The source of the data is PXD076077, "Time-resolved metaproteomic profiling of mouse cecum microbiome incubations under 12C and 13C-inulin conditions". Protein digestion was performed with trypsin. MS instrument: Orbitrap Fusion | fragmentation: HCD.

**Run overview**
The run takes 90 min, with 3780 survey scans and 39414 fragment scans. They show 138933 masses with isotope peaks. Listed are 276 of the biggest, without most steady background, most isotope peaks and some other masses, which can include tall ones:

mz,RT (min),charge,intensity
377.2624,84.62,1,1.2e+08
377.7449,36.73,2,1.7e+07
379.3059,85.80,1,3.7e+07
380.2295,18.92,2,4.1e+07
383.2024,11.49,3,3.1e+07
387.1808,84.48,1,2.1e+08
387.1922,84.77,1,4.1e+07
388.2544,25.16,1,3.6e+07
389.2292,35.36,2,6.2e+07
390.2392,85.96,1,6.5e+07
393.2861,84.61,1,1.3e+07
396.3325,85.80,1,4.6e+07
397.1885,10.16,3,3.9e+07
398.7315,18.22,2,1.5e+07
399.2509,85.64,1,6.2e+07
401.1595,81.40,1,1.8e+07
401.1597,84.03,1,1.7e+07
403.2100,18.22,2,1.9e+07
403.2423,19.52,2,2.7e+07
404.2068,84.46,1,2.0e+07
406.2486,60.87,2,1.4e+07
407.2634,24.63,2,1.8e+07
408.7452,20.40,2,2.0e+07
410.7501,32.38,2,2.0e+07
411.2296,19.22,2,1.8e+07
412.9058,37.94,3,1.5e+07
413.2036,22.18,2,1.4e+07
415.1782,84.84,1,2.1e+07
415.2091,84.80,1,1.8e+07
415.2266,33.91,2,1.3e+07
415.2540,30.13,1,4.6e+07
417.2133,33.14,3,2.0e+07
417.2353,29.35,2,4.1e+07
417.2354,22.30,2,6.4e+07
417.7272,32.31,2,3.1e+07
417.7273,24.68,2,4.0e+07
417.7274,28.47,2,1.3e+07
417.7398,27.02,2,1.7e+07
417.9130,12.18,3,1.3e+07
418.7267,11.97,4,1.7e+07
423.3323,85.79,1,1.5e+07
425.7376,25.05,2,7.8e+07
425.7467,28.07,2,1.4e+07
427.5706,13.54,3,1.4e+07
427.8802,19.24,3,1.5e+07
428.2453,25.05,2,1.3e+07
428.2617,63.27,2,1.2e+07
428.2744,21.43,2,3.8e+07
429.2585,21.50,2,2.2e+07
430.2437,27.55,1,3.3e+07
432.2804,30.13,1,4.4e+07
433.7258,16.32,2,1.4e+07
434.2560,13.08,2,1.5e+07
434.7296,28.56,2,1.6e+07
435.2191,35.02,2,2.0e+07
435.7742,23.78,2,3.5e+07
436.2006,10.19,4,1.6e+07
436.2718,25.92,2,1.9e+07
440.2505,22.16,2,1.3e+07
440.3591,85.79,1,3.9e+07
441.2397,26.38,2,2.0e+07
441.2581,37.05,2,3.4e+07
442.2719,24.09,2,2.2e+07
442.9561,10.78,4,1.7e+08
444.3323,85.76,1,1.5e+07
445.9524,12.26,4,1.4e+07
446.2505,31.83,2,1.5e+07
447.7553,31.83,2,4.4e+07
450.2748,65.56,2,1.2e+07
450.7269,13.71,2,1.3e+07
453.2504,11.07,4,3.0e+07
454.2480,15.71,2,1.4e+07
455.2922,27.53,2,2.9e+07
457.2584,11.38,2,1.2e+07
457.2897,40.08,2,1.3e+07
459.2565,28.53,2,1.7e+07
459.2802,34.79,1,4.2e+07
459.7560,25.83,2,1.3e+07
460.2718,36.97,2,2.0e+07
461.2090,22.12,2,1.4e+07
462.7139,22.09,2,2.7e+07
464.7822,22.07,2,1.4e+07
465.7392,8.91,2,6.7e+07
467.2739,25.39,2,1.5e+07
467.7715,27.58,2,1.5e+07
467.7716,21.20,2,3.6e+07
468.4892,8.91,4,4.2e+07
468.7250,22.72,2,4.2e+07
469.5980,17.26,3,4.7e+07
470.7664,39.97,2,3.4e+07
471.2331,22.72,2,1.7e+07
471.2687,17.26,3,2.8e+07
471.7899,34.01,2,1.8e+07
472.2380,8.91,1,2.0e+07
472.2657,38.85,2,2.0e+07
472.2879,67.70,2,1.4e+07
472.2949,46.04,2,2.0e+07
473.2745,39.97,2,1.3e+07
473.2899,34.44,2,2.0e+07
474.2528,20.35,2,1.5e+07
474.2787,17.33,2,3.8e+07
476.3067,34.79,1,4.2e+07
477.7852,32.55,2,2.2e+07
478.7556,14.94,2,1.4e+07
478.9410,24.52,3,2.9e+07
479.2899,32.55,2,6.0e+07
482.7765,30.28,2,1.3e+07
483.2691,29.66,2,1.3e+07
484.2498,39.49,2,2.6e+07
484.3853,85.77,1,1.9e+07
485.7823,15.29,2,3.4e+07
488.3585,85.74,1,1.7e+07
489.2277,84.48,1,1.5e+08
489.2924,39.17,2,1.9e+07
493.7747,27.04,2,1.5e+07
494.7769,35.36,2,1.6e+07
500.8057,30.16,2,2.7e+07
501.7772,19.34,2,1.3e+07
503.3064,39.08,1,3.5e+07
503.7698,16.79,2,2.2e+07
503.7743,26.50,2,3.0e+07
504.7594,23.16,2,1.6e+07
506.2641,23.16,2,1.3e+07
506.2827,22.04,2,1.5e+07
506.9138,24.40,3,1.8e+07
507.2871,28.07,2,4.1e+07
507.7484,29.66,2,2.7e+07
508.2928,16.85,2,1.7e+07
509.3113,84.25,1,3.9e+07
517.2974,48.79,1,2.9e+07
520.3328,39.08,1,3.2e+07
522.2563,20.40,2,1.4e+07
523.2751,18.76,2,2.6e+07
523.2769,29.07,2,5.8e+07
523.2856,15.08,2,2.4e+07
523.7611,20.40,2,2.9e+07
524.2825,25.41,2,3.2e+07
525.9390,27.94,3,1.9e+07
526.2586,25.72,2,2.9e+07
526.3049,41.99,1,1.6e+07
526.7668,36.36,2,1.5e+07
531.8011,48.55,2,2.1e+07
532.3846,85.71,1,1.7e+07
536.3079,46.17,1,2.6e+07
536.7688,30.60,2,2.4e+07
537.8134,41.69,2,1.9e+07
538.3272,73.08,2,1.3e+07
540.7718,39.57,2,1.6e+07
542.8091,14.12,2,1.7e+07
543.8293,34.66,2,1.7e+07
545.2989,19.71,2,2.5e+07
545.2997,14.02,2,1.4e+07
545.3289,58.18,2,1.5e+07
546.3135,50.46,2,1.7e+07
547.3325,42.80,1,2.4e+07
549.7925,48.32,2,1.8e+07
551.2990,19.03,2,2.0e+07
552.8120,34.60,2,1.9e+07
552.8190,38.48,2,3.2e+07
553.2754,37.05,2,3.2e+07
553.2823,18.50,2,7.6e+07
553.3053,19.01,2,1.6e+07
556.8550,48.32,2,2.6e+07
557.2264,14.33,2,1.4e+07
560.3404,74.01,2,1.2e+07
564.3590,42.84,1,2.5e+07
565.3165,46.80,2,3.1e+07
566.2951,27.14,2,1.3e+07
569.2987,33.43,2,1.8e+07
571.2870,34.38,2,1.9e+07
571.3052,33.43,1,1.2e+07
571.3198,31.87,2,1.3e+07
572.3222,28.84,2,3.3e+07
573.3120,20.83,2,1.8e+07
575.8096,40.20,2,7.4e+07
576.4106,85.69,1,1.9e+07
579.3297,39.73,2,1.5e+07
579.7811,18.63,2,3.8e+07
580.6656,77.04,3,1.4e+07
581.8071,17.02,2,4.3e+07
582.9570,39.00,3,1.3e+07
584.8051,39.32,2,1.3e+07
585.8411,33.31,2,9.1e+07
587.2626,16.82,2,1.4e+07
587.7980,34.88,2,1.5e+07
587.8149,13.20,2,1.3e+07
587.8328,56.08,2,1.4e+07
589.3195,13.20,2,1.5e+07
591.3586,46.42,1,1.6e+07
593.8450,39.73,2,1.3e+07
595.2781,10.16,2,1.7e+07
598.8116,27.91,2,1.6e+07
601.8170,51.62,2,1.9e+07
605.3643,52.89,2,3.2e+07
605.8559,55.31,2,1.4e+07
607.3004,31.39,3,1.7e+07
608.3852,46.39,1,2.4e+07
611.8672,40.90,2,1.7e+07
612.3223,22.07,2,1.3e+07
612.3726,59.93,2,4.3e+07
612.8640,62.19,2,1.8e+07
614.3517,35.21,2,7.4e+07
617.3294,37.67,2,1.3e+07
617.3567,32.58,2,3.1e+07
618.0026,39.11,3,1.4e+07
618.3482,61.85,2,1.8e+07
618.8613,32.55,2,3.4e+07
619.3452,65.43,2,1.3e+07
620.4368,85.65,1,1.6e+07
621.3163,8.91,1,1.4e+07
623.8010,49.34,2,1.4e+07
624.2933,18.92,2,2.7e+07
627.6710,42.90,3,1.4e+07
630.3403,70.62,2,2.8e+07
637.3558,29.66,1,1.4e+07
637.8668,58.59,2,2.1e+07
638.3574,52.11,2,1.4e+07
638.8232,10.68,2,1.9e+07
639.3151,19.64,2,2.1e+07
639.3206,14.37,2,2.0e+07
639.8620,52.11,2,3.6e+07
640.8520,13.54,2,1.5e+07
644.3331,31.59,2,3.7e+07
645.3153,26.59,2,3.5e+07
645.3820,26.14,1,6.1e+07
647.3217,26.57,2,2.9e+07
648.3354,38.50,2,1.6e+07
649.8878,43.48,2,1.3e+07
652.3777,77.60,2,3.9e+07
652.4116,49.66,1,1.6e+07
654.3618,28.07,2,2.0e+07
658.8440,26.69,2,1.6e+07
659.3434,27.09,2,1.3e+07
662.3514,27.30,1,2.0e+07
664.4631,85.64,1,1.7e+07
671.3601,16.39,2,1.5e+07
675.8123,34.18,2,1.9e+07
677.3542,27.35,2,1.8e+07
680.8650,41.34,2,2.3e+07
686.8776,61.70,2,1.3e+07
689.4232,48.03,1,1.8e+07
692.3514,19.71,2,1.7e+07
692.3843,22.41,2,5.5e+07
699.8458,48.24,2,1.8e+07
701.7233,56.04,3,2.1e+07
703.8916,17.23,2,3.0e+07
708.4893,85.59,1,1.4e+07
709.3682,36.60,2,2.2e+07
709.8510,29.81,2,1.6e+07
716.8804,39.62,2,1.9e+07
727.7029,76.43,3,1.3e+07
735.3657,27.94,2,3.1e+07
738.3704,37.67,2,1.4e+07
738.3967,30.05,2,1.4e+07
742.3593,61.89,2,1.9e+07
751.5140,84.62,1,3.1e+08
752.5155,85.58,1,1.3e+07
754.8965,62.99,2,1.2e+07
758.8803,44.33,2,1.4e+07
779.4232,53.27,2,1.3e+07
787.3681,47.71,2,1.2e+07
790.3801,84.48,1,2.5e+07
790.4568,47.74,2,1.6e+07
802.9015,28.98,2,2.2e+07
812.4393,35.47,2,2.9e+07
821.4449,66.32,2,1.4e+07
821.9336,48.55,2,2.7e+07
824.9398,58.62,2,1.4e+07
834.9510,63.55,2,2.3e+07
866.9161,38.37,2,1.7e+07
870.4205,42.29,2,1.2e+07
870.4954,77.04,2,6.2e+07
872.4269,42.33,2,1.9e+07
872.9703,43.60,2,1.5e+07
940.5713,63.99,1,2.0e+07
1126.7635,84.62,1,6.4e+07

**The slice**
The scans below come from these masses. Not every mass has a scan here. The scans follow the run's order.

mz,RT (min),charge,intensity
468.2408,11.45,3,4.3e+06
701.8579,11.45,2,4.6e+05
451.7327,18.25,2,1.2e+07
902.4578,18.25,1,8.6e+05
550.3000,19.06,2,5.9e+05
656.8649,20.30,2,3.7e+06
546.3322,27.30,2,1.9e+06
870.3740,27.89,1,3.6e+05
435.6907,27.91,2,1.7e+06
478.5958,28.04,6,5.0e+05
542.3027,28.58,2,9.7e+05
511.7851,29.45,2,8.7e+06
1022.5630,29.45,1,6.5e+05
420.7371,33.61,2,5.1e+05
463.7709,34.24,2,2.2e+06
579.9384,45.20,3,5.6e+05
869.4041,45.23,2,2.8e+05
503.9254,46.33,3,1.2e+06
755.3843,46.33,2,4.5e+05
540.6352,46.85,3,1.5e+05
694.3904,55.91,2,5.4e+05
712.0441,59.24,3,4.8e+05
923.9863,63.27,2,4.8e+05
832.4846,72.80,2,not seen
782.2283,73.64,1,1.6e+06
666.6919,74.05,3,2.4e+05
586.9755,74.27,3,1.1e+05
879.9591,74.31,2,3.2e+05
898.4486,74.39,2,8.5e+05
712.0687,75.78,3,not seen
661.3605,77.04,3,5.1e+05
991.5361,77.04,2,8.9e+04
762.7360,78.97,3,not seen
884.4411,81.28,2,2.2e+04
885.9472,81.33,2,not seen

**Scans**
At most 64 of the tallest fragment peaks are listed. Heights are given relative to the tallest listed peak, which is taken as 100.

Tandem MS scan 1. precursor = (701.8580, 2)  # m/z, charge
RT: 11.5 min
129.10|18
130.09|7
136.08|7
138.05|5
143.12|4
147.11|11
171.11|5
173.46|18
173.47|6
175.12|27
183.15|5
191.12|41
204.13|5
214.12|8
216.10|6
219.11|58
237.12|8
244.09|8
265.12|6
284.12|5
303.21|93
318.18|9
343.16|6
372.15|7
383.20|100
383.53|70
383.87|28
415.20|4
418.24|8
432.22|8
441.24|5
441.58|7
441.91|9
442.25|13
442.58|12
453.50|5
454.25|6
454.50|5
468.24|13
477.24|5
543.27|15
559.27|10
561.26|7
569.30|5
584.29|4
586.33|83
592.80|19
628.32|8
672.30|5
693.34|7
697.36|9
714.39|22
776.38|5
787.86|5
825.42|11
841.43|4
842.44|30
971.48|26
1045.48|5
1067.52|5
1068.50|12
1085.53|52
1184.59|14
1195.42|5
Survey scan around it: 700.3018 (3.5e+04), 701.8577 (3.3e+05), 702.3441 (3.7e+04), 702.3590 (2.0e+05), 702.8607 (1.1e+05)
Fragment matches: 175.12 y1, 303.21 y2, 418.24 y3, 586.33 y5, 714.39 y6, 842.44 y7, 971.48 y8, 1085.53 y9, 543.27 y9^2, 1184.59 y10, 592.80 y10^2, 628.32 y11^2, 219.11 b2, 318.18 b3, 432.22 b4, 561.26 b5, 569.30 y5-17, 697.36 y6-17, 825.42 y7-17, 477.24 y8-18^2, 1067.52 y9-18, 1068.50 y9-17, 584.29 y10-17^2, 415.20 b4-17, 672.30 b6-17, 191.12 a2, 693.34 parent-17^2, 143.12 AV-28 internal, 171.11 AV internal, 214.12 VN internal, 216.10 NE-28 internal, 244.09 NE internal, 284.12 PAD internal, 343.16 VNE internal, 372.15 NEQ internal
Best hit: FAVNEQQPADKR
Reliability: 99%

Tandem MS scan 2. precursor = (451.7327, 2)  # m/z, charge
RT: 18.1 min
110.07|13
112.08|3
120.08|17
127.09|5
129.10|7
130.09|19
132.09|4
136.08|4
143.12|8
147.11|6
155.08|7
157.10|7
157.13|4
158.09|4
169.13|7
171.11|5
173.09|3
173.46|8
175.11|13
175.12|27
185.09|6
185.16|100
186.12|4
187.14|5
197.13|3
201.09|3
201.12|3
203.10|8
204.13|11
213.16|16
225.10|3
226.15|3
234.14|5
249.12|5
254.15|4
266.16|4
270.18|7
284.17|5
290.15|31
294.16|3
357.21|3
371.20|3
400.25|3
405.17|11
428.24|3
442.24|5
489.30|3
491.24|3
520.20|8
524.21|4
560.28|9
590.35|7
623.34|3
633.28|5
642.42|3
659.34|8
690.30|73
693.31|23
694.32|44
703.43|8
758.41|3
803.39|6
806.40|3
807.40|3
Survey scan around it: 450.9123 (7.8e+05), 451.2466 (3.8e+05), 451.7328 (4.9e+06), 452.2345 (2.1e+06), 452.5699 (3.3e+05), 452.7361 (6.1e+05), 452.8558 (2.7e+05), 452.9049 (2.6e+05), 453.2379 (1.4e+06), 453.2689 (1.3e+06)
Fragment matches: 175.12 y1, 290.15 y2, 405.17 y3, 520.20 y4, 633.28 y5, 690.30 y6, 803.39 y7, 213.16 b2, 270.18 b3, 158.09 y1-17, 185.16 a2, 143.12 IG-28 internal, 171.11 IG internal
Best hit: VIGIDDDR
Reliability: 99%

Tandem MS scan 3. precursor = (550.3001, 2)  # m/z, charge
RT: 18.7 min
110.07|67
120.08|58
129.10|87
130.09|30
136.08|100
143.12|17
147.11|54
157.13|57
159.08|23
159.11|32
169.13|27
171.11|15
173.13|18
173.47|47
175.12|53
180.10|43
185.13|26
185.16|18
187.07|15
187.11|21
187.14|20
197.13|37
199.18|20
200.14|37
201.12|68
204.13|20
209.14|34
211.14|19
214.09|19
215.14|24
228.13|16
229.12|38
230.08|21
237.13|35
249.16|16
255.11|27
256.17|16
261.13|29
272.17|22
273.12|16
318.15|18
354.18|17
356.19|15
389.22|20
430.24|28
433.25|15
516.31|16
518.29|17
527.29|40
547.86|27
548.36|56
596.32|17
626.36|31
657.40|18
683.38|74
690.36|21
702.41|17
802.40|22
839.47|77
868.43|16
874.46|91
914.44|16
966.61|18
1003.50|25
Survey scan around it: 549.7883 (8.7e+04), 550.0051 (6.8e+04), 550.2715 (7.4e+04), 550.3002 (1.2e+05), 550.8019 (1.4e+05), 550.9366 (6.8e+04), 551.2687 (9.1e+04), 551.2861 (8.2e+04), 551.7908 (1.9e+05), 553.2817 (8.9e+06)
Fragment matches: 175.12 y1, 430.24 y4, 626.36 y6, 683.38 y7, 839.47 y9, 261.13 b2, 318.15 b3, 197.13 b2-64
Best hit: IM[+15.9949]GVGPVPASR
Reliability: 98%

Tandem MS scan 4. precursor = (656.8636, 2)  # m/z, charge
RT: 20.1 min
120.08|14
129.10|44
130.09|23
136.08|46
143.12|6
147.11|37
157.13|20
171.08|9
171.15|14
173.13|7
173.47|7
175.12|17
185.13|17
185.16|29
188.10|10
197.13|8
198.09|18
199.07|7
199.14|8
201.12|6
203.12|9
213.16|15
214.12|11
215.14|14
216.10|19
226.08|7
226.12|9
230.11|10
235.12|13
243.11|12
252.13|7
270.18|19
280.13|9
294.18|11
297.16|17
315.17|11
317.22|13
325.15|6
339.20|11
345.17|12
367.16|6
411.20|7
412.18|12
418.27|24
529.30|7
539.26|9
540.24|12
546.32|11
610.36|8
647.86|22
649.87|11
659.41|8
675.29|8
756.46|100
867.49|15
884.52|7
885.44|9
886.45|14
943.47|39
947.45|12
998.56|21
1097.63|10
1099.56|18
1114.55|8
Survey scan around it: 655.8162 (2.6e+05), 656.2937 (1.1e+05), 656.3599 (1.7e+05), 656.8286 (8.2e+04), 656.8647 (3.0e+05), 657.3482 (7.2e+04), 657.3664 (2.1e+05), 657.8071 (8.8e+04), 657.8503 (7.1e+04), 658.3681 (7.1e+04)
Fragment matches: 147.11 y1, 317.22 y3, 418.27 y4, 546.32 y5, 659.41 y6, 756.46 y7, 884.52 y8, 998.56 y9, 1097.63 y10, 216.10 b2, 315.17 b3, 129.10 y1-18, 130.09 y1-17, 529.30 y5-17, 867.49 y8-17, 198.09 b2-18, 199.07 b2-17, 297.16 b3-18, 411.20 b4-18, 412.18 b4-17, 539.26 b5-18, 540.24 b5-17, 188.10 a2, 647.86 parent-18^2, 214.12 VN internal, 226.12 QP internal, 230.11 QT internal, 243.11 NQ internal, 339.20 QPL internal, 610.36 PLQTGI internal
Best hit: QSVNQPLQTGIK
Reliability: 99%

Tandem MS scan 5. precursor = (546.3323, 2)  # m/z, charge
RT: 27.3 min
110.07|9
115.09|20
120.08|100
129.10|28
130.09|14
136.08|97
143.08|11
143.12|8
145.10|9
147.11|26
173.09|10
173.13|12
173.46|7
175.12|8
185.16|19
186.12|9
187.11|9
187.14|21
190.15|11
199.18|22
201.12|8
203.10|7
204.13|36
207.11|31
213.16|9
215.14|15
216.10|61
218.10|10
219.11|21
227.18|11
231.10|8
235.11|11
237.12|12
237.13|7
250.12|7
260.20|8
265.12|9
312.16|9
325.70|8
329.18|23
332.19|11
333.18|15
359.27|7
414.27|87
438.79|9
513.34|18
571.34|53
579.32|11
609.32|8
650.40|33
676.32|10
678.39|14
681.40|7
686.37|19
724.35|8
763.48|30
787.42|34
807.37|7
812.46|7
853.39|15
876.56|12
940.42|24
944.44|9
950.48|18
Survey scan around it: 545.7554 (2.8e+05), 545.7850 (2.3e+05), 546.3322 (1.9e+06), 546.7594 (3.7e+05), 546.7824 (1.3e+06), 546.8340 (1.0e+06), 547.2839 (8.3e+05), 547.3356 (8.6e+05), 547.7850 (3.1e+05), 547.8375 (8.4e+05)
Fragment matches: 147.11 y1, 204.13 y2, 414.27 y4, 513.34 y5, 650.40 y6, 325.70 y6^2, 763.48 y7, 876.56 y8, 438.79 y8^2, 216.10 b2, 329.18 b3, 579.32 b5, 678.39 b6, 129.10 y1-18, 130.09 y1-17, 186.12 y2-18, 187.11 y2-17, 312.16 b3-17, 110.07 immonium H
Best hit: TNIIHVPIGK
Reliability: 99%
Further peaks fit a co-eluting peptide: AAYTDPDVLK/2 at m/z 546.78, with 143.08 b2, 260.20 y2, 359.27 y3, 571.34 y5, 686.37 y6, 787.42 y7, 950.48 y8

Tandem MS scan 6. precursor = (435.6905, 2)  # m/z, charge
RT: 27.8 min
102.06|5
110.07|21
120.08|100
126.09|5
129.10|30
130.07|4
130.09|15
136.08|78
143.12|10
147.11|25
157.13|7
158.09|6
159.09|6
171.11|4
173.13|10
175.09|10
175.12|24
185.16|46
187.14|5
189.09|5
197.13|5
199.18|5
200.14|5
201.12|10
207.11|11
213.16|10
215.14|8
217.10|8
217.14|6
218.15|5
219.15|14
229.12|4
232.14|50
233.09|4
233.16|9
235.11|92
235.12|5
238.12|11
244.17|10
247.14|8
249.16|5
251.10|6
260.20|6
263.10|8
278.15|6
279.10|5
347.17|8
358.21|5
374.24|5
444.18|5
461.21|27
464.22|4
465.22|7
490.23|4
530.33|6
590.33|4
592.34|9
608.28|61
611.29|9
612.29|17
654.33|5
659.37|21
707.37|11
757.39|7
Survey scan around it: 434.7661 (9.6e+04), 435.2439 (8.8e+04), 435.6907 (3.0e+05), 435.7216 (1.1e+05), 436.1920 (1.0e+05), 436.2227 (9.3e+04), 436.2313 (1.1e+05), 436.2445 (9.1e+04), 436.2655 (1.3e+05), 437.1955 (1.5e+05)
Fragment matches: 175.12 y1, 232.14 y2, 347.17 y3, 461.21 y4, 608.28 y5, 263.10 b2, 158.09 y1-17, 444.18 y4-17, 235.11 a2, 120.08 immonium F
Best hit: DFFNDGR
Reliability: 85%

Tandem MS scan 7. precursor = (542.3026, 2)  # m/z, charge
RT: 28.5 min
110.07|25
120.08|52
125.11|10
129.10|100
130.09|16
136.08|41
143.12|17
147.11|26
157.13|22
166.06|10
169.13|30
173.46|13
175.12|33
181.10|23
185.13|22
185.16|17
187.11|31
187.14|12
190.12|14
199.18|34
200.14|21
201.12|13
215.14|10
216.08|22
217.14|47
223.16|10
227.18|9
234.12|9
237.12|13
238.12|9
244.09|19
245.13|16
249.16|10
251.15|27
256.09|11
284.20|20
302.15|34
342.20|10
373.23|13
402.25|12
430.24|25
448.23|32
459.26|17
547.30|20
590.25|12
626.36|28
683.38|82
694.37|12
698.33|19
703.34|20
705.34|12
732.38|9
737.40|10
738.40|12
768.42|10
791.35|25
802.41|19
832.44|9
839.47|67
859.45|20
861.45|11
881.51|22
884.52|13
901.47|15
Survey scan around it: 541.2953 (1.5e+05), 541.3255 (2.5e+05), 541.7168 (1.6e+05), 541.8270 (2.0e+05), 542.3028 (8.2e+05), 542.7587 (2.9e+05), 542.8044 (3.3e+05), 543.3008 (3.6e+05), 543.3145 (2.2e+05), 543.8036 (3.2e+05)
Against scan 3, the neutral mass is about 16.00 Da lighter. Recurring here: scan 3's y1, y4, y6, y7 and y9. Moved by the same mass: that scan's b2 to 245.13, b3 to 302.15.
Fragment matches: 175.12 y1, 430.24 y4, 626.36 y6, 683.38 y7, 839.47 y9, 245.13 b2, 302.15 b3, 217.14 a2
Best hit: IMGVGPVPASR
Reliability: 99%

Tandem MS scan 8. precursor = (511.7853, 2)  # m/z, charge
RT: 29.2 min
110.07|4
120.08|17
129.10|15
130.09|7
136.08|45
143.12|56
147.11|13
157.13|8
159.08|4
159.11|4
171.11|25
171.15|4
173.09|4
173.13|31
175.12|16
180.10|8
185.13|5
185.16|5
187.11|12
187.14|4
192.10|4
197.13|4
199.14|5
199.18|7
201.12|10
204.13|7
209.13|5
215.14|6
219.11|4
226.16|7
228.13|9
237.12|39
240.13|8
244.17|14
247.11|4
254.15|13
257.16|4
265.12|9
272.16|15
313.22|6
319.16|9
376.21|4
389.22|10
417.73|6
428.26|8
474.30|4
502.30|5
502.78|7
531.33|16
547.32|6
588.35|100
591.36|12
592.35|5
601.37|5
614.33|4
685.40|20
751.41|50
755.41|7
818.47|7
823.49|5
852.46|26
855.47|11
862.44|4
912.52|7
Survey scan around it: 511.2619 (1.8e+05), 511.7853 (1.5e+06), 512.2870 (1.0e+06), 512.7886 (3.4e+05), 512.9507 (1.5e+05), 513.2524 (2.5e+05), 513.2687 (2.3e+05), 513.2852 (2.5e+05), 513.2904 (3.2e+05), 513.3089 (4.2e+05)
Fragment matches: 175.12 y1, 474.30 y4, 531.33 y5, 588.35 y6, 751.41 y7, 376.21 y7^2, 852.46 y8, 171.11 b2, 272.16 b3, 257.16 y2-17, 417.73 y8-18^2, 254.15 b3-18, 143.12 a2, 244.17 a3, 502.78 parent-18^2, 173.13 SL-28 internal, 187.14 LT-28 internal, 197.13 LT-18 internal, 201.12 SL internal, 215.14 LT internal, 237.12 TY-28 internal, 247.11 TY-18 internal, 265.12 TY internal, 136.08 immonium Y
Best hit: GLTYGGSLVR
Reliability: 99%

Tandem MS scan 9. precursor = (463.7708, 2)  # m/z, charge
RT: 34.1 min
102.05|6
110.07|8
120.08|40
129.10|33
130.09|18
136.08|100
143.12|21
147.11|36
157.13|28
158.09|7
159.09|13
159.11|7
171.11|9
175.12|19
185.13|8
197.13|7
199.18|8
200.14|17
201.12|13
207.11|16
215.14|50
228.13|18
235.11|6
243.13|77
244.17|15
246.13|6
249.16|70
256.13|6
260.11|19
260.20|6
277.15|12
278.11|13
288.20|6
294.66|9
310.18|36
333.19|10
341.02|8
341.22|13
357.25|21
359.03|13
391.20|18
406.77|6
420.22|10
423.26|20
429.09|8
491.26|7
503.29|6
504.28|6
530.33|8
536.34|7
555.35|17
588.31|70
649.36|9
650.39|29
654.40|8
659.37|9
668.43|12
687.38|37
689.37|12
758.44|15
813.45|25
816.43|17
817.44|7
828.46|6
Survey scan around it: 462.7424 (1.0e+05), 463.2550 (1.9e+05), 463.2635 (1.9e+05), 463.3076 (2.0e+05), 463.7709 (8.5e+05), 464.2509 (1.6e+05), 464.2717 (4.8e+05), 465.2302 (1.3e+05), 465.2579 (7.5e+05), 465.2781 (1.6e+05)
Fragment matches: 147.11 y1, 310.18 y2, 423.26 y3, 536.34 y4, 650.39 y5, 813.45 y6, 277.15 b2, 391.20 b3, 504.28 b4, 129.10 y1-18, 130.09 y1-17, 249.16 a2, 341.22 NII internal, 136.08 immonium Y
Best hit: LYNIIYK
Reliability: 98%

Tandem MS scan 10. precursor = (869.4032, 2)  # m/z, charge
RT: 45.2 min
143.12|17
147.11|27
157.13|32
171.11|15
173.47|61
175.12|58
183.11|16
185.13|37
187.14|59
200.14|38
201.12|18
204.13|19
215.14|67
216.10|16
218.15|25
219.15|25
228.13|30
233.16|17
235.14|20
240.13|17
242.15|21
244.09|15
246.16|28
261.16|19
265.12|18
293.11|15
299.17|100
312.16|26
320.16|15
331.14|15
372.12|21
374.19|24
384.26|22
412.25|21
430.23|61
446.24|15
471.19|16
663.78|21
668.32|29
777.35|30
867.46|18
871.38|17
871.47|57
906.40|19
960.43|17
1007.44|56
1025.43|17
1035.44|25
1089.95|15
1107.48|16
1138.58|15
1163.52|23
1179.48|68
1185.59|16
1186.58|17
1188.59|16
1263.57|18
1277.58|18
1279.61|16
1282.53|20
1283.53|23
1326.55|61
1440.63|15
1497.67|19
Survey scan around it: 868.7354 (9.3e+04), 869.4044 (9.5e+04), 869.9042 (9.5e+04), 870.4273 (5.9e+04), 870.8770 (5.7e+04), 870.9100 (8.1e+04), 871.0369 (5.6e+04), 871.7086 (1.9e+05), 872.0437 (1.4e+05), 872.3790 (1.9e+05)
Fragment matches: 175.12 y1, 668.32 y5, 1007.44 y8, 1179.48 y10, 1326.55 y11, 663.78 y11^2, 777.35 y13^2, 185.13 b2, 299.17 b3, 412.25 b4, 157.13 a2, 384.26 a4
Best hit: ALNIFGDHSDVYAC[+57.0215]R
Reliability: 99%

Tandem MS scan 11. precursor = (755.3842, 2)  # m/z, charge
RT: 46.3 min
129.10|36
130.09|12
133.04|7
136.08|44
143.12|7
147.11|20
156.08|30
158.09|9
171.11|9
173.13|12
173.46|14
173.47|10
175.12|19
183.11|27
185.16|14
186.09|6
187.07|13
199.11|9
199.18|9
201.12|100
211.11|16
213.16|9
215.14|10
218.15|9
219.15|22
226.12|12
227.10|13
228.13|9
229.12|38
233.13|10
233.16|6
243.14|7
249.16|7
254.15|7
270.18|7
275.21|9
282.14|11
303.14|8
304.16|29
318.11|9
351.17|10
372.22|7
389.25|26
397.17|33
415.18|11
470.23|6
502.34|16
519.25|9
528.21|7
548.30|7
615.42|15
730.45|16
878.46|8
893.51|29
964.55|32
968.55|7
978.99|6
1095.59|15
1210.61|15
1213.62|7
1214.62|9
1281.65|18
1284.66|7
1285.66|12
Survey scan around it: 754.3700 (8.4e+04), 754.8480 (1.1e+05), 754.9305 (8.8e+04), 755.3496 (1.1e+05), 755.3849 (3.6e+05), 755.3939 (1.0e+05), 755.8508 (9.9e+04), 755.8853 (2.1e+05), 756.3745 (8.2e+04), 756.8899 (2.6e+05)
Fragment matches: 147.11 y1, 275.21 y2, 389.25 y3, 502.34 y4, 615.42 y5, 730.45 y6, 893.51 y7, 964.55 y8, 1095.59 y9, 548.30 y9^2, 1210.61 y10, 1281.65 y11, 229.12 b2, 415.18 b4, 129.10 y1-18, 130.09 y1-17, 372.22 y3-17, 211.11 b2-18, 282.14 b3-18, 397.17 b4-18, 528.21 b5-18, 201.12 a2, 143.12 VA-28 internal, 171.11 VA internal, 187.07 AD internal, 228.13 IN internal, 243.14 NK internal, 318.11 ADM internal, 136.08 immonium Y
Best hit: EVADMAYDIINKK
Reliability: 99%

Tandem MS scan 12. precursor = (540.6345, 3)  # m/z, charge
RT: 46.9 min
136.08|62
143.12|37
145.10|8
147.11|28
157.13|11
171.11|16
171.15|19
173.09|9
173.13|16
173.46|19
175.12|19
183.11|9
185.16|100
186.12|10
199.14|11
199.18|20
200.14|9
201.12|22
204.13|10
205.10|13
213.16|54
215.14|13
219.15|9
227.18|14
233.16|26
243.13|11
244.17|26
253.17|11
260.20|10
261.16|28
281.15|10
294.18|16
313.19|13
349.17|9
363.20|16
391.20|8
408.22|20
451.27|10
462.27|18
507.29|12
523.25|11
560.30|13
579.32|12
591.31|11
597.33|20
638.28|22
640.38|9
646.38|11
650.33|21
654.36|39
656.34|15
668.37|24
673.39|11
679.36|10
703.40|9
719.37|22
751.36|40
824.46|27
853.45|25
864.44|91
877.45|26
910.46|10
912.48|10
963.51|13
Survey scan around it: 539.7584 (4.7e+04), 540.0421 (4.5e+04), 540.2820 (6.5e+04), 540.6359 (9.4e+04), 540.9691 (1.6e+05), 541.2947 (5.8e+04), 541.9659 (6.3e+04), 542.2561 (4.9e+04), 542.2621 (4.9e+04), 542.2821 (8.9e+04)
Fragment matches: 147.11 y1, 294.18 y2, 408.22 y3, 507.29 y4, 654.36 y5, 824.46 y7, 597.33 b5, 668.37 b6, 853.45 b8, 391.20 y3-17, 253.17 b2-17, 175.12 b3-18^2, 579.32 b5-18, 640.38 a6
Best hit: LRPETAQGIFVNFK
Reliability: 99%

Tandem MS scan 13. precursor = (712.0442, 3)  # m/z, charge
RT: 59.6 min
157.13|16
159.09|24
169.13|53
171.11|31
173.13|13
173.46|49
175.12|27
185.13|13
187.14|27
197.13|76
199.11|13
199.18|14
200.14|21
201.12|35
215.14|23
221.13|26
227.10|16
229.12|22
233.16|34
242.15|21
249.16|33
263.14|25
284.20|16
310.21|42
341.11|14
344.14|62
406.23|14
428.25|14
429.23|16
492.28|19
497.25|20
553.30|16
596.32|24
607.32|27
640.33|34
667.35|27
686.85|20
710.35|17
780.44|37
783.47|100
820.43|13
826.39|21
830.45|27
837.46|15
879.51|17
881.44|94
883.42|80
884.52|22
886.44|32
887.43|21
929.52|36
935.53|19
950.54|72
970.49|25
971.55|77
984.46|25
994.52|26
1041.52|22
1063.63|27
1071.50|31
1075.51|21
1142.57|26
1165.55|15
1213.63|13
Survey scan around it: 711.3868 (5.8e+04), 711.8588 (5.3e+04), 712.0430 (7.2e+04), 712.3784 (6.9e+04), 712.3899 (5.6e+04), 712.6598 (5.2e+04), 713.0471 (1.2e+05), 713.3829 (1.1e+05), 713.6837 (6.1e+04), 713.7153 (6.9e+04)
Fragment matches: 406.23 y4, 553.30 y5, 640.33 y6, 826.39 y8, 984.46 y10, 1071.50 y11, 171.11 b2, 284.20 b3, 780.44 b7, 879.51 b8, 950.54 b9, 1063.63 b10, 200.14 y2-18, 201.12 y2-17, 497.25 PYHV internal, 667.35 PYHVVA internal
Best hit: LGLPYHVVALSTGDASFTSAK
Reliability: 99%

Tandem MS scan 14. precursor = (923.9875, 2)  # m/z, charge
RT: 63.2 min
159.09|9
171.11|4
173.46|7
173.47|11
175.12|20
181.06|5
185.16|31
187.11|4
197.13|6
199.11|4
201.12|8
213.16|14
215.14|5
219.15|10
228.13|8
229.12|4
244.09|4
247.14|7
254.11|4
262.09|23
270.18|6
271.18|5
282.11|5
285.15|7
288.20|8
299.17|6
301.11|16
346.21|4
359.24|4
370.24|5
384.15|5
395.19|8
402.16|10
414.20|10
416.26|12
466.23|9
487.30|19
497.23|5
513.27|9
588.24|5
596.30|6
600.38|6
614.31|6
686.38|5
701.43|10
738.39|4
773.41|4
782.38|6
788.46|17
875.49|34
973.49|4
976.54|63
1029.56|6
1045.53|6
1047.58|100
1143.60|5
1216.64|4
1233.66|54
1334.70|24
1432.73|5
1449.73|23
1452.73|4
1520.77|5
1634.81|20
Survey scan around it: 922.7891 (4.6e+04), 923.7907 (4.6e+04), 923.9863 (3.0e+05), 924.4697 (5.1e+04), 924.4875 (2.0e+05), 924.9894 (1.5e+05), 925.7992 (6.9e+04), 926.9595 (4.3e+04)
Fragment matches: 175.12 y1, 288.20 y2, 359.24 y3, 416.26 y4, 487.30 y5, 600.38 y6, 701.43 y7, 788.46 y8, 875.49 y9, 976.54 y10, 1047.58 y11, 1233.66 y12, 1334.70 y13, 1449.73 y14, 1520.77 y15, 1634.81 y17, 213.16 b2, 270.18 b3, 513.27 b6, 614.31 b7, 271.18 y2-17, 1029.56 y11-18, 596.30 b7-18, 782.38 b8-18, 185.16 a2, 171.11 LG internal, 197.13 TI-18 internal, 215.14 TI internal, 228.13 LGG internal, 244.09 GAD internal, 299.17 LGGA internal, 301.11 GGAD internal, 159.09 immonium W
Best hit: VLGGADTWATSSTIAGALR
Reliability: 99%

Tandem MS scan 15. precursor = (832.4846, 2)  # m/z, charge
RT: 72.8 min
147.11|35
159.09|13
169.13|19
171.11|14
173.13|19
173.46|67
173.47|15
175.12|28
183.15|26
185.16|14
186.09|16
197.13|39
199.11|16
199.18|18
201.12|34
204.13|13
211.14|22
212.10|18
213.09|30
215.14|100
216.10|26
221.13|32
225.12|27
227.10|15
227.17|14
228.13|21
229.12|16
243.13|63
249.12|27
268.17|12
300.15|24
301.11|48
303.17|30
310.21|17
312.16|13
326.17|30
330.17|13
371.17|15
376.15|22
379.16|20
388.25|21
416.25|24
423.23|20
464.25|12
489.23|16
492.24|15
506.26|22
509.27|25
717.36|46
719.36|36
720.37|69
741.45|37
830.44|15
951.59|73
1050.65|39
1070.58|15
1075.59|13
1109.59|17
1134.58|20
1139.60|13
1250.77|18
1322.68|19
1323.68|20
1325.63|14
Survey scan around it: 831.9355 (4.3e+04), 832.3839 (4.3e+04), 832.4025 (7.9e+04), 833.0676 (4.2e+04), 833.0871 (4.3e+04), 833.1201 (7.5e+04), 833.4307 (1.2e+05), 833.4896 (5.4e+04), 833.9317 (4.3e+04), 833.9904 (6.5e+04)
Fragment matches: 147.11 y1, 741.45 y7, 951.59 y9, 1050.65 y10, 1250.77 y12, 186.09 b2, 301.11 b3
Best hit: ANDITVVPIPVIIGDK
Reliability: 90%

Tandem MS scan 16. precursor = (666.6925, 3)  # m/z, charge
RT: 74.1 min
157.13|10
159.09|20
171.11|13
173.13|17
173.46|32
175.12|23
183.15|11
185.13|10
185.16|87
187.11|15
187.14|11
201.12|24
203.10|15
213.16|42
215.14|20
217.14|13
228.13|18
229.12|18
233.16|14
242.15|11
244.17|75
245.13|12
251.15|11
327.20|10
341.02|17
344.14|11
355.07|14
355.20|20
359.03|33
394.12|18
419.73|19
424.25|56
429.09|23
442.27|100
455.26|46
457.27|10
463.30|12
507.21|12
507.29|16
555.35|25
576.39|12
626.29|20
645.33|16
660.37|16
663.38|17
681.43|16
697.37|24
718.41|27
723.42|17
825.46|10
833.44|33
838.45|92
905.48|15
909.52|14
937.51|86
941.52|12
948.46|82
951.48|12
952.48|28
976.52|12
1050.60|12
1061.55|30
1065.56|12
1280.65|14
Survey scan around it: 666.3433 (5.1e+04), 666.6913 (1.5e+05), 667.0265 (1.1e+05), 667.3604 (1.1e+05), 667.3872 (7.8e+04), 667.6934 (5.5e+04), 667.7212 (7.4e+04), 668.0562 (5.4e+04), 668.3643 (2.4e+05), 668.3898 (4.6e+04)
Fragment matches: 244.17 y2, 442.27 y4, 555.35 y5, 718.41 y6, 833.44 y7, 948.46 y8, 1061.55 y9, 213.16 b2, 463.30 b4, 576.39 b5, 723.42 b6, 838.45 b7, 419.73 b7^2, 937.51 b8, 1050.60 b9, 1280.65 b11, 327.20 y3-18, 424.25 y4-18, 185.16 a2, 909.52 a8, 201.12 ID-28 internal, 229.12 ID internal, 251.15 LH internal, 344.14 IDD internal, 394.12 DDY internal, 507.21 IDDY internal
Best hit: VILHLM[+15.9949]DVIDDYIPTPK
Reliability: 99%

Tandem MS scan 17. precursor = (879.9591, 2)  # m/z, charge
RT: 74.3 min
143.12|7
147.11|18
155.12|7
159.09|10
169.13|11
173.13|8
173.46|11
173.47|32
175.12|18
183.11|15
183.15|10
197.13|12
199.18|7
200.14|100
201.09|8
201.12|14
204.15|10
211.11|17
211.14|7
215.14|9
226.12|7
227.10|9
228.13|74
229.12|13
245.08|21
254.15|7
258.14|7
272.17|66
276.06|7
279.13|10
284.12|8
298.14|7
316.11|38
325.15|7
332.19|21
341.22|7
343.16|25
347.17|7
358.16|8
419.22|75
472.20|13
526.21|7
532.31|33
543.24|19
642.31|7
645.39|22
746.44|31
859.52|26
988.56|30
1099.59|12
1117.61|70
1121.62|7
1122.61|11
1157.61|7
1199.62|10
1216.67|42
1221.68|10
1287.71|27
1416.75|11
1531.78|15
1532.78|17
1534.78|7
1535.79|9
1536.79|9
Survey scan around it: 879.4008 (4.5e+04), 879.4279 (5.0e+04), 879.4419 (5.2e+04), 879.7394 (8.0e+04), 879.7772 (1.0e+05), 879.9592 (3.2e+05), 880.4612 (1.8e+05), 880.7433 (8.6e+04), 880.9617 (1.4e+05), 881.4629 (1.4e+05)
Fragment matches: 147.11 y1, 332.19 y3, 419.22 y4, 532.31 y5, 645.39 y6, 746.44 y7, 859.52 y8, 988.56 y9, 1117.61 y10, 1216.67 y11, 1287.71 y12, 1416.75 y13, 1531.78 y14, 228.13 b2, 343.16 b3, 472.20 b4, 543.24 b5, 642.31 b6, 258.14 y2-17, 1099.59 y10-18, 211.11 b2-17, 325.15 b3-18, 526.21 b5-17, 200.14 a2, 173.13 IS-28 internal, 183.11 IS-18 internal, 197.13 LT-18 internal, 201.09 EA internal, 201.12 IS internal, 215.14 LT internal, 229.12 LD internal, 245.08 DE internal, 316.11 DEA internal, 358.16 LDE internal, 1532.78 y14 13C
Best hit: NLDEAVEELTLISGQK
Reliability: 99%

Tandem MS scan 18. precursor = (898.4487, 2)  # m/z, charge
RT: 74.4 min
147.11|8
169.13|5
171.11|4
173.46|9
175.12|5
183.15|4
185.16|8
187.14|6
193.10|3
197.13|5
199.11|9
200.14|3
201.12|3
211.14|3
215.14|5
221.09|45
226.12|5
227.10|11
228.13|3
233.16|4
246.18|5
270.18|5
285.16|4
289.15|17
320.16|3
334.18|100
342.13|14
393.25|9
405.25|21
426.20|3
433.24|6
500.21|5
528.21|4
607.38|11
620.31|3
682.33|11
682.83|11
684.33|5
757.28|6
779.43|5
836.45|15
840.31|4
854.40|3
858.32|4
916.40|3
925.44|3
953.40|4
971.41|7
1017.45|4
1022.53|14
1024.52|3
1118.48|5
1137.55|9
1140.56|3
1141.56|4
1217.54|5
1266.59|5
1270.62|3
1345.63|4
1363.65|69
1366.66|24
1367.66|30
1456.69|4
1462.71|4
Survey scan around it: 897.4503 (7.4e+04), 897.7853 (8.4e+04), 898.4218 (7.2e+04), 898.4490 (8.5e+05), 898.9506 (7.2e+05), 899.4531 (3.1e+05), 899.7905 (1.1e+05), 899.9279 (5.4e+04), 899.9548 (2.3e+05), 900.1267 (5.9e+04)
Fragment matches: 147.11 y1, 246.18 y2, 393.25 y3, 607.38 y5, 779.43 y7, 836.45 y8, 1022.53 y9, 1137.55 y10, 1266.59 y11, 1363.65 y12, 682.33 y12^2, 1462.71 y13, 221.09 b2, 334.18 b3, 433.24 b4, 1345.63 y12-18, 193.10 a2, 405.25 a4, 169.13 VP-28 internal, 171.11 GL internal, 187.14 TI-28 internal, 197.13 VP internal, 199.11 PE-28 internal, 215.14 TI internal, 227.10 PE internal, 270.18 GLV internal, 342.13 PED internal, 528.21 PEDW internal, 682.83 y12^2 13C
Best hit: YGLVPEDWGGDTIFVK
Reliability: 99%

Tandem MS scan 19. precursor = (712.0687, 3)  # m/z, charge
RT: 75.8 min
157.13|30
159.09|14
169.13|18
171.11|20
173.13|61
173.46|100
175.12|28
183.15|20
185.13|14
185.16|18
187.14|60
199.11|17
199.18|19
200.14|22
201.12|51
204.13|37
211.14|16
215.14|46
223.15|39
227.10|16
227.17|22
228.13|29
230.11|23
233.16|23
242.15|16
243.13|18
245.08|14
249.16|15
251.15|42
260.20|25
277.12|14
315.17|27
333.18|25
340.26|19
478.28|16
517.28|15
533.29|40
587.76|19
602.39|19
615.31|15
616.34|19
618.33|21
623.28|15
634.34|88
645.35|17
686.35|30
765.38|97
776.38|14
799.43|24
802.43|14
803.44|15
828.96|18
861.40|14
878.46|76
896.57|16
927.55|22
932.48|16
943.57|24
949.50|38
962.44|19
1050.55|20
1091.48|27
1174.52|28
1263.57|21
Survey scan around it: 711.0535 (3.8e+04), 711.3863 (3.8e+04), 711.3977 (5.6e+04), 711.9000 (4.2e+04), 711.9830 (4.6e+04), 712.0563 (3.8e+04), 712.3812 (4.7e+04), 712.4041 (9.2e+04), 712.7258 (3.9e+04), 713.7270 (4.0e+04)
Fragment matches: 260.20 y2, 602.39 y5, 943.57 y8, 828.96 y14^2, 251.15 b2, 478.28 b4, 803.44 b7, 932.48 b8, 223.15 a2
Best hit: HLNLPIDEMKDLIITQLK
Reliability: 90%

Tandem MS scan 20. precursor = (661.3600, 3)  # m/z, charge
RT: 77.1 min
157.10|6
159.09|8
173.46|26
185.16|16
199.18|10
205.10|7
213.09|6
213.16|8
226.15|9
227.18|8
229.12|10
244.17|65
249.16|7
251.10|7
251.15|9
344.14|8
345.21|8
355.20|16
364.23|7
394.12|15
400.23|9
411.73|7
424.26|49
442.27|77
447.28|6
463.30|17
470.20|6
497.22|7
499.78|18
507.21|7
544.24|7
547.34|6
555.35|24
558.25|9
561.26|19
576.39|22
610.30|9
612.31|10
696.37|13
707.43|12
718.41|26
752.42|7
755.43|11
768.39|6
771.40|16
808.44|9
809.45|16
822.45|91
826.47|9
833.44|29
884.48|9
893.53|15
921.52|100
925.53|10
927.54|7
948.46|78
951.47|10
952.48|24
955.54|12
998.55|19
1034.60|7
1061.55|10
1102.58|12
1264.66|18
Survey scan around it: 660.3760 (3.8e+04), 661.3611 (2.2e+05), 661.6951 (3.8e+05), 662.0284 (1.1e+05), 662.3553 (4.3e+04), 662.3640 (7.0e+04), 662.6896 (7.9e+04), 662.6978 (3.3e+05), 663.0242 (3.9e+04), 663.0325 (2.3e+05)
Relative to scan 16, the neutral mass is about 16.00 Da lighter. Shared peaks include scan 16's b5, y2, y4, y5, y6, y7, y8 and y9. Moved by the same mass, divided by the ion's charge: scan 16's b6 to 707.43, b7 to 822.45, b7^2 to 411.73, b8 to 921.52, b9 to 1034.60.
Fragment matches: 244.17 y2, 345.21 y3, 442.27 y4, 555.35 y5, 718.41 y6, 833.44 y7, 948.46 y8, 1061.55 y9, 213.16 b2, 463.30 b4, 576.39 b5, 707.43 b6, 822.45 b7, 411.73 b7^2, 921.52 b8, 1034.60 b9, 1264.66 b11, 226.15 y2-18, 424.26 y4-18, 185.16 a2, 893.53 a8, 199.18 IL-28 internal, 227.18 IL internal, 229.12 ID internal, 251.15 LH internal, 344.14 IDD internal, 364.23 ILH internal, 394.12 DDY internal, 497.22 HLMD internal, 507.21 IDDY internal
Best hit: VILHLMDVIDDYIPTPK
Reliability: 99%

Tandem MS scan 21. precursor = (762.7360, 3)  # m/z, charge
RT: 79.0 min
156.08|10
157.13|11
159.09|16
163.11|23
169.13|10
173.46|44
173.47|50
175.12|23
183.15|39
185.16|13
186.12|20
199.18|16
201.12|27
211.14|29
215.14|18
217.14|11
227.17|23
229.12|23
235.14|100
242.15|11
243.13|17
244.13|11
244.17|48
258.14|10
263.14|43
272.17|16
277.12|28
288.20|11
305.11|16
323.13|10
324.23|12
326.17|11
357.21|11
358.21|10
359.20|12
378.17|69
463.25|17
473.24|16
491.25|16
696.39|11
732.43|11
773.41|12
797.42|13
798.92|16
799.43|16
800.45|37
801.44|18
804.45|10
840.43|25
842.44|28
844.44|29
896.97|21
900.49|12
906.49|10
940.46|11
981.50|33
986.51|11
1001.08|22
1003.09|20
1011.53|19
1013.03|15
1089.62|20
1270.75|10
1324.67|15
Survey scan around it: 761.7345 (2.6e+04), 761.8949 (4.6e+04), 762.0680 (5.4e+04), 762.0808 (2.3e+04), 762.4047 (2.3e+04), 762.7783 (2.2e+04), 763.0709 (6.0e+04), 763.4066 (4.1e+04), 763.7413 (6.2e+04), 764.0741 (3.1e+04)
Fragment matches: 244.17 y2, 773.41 y7, 844.44 y8, 981.50 y9, 840.43 y16^2, 896.97 y17^2, 263.14 b2, 378.17 b3, 491.25 b4, 473.24 b4-18, 235.14 a2, 463.25 a4, 244.13 SGV internal, 258.14 LSG internal, 357.21 LSGV internal
Best hit: YVDLLSGVIDNIHALTGEEPK with an M+3 precursor
Reliability: 90%

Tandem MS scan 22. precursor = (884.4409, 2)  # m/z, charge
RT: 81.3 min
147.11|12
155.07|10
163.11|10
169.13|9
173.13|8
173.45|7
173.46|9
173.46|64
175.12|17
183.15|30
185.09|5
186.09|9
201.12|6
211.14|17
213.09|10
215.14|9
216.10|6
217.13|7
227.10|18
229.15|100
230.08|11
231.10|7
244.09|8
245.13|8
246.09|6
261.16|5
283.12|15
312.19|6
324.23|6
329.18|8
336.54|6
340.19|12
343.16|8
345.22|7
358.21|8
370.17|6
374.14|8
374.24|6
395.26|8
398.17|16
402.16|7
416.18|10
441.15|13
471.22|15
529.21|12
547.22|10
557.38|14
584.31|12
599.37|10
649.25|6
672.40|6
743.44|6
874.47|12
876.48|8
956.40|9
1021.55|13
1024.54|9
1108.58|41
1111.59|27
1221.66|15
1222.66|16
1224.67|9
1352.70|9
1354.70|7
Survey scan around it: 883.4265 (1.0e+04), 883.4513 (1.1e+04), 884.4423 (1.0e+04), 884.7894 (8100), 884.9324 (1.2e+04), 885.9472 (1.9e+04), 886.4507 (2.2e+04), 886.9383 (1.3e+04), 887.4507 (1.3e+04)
Fragment matches: 175.12 y1, 345.22 y3, 557.38 y5, 672.40 y6, 743.44 y7, 874.47 y8, 1021.55 y9, 1108.58 y10, 1221.66 y11, 1352.70 y12, 231.10 b2, 416.18 b4, 547.22 b5, 213.09 b2-18, 398.17 b4-18, 529.21 b5-18, 1222.66 y11 13C
Best hit: ETANMISFMADVIGIR
Reliability: 99%

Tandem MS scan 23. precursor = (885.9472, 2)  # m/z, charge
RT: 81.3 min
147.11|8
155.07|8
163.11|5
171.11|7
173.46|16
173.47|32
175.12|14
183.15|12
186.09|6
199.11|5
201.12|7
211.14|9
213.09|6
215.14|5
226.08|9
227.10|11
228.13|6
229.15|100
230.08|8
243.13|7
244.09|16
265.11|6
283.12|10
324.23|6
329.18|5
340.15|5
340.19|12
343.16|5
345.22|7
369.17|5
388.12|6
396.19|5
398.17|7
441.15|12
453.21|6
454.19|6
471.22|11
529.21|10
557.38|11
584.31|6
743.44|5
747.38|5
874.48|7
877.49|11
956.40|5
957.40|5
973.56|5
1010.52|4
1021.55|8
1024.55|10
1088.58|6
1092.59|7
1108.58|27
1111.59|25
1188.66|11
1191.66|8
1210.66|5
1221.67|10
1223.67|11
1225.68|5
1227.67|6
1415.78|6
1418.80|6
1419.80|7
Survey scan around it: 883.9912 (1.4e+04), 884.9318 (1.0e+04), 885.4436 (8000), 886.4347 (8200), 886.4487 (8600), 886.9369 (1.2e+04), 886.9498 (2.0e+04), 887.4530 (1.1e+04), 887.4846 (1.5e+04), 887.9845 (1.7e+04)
Fragment matches: 175.12 y1, 345.22 y3, 557.38 y5, 743.44 y7, 874.48 y8, 1021.55 y9, 1108.58 y10, 1221.67 y11, 213.09 b2-18, 398.17 b4-18, 529.21 b5-18
Best hit: ETANMISFMADVIGIR with an M+3 precursor
Reliability: 99%

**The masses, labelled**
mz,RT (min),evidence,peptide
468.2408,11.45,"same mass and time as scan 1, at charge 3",FAVNEQQPADKR
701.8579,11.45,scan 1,FAVNEQQPADKR
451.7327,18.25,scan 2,VIGIDDDR
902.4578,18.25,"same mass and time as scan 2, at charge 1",VIGIDDDR
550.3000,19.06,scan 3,IM[+15.9949]GVGPVPASR
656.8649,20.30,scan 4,QSVNQPLQTGIK
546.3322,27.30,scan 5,TNIIHVPIGK
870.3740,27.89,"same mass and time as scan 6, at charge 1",DFFNDGR
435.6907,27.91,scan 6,DFFNDGR
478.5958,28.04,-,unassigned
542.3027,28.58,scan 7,IMGVGPVPASR
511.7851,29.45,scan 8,GLTYGGSLVR
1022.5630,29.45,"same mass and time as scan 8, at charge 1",GLTYGGSLVR
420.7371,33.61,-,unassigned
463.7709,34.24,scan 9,LYNIIYK
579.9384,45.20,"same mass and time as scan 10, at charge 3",ALNIFGDHSDVYAC[+57.0215]R
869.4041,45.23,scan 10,ALNIFGDHSDVYAC[+57.0215]R
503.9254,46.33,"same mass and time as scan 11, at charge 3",EVADMAYDIINKK
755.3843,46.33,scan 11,EVADMAYDIINKK
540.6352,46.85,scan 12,LRPETAQGIFVNFK
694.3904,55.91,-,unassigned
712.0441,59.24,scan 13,LGLPYHVVALSTGDASFTSAK
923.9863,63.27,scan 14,VLGGADTWATSSTIAGALR
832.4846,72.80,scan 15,ANDITVVPIPVIIGDK
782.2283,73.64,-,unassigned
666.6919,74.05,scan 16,VILHLM[+15.9949]DVIDDYIPTPK
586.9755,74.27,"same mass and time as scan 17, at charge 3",NLDEAVEELTLISGQK
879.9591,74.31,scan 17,NLDEAVEELTLISGQK
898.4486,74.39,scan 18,YGLVPEDWGGDTIFVK
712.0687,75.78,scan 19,HLNLPIDEMKDLIITQLK
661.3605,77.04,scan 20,VILHLMDVIDDYIPTPK
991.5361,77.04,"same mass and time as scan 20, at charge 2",VILHLMDVIDDYIPTPK
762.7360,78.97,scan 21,YVDLLSGVIDNIHALTGEEPK with an M+3 precursor
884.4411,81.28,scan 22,ETANMISFMADVIGIR
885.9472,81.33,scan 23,ETANMISFMADVIGIR with an M+3 precursor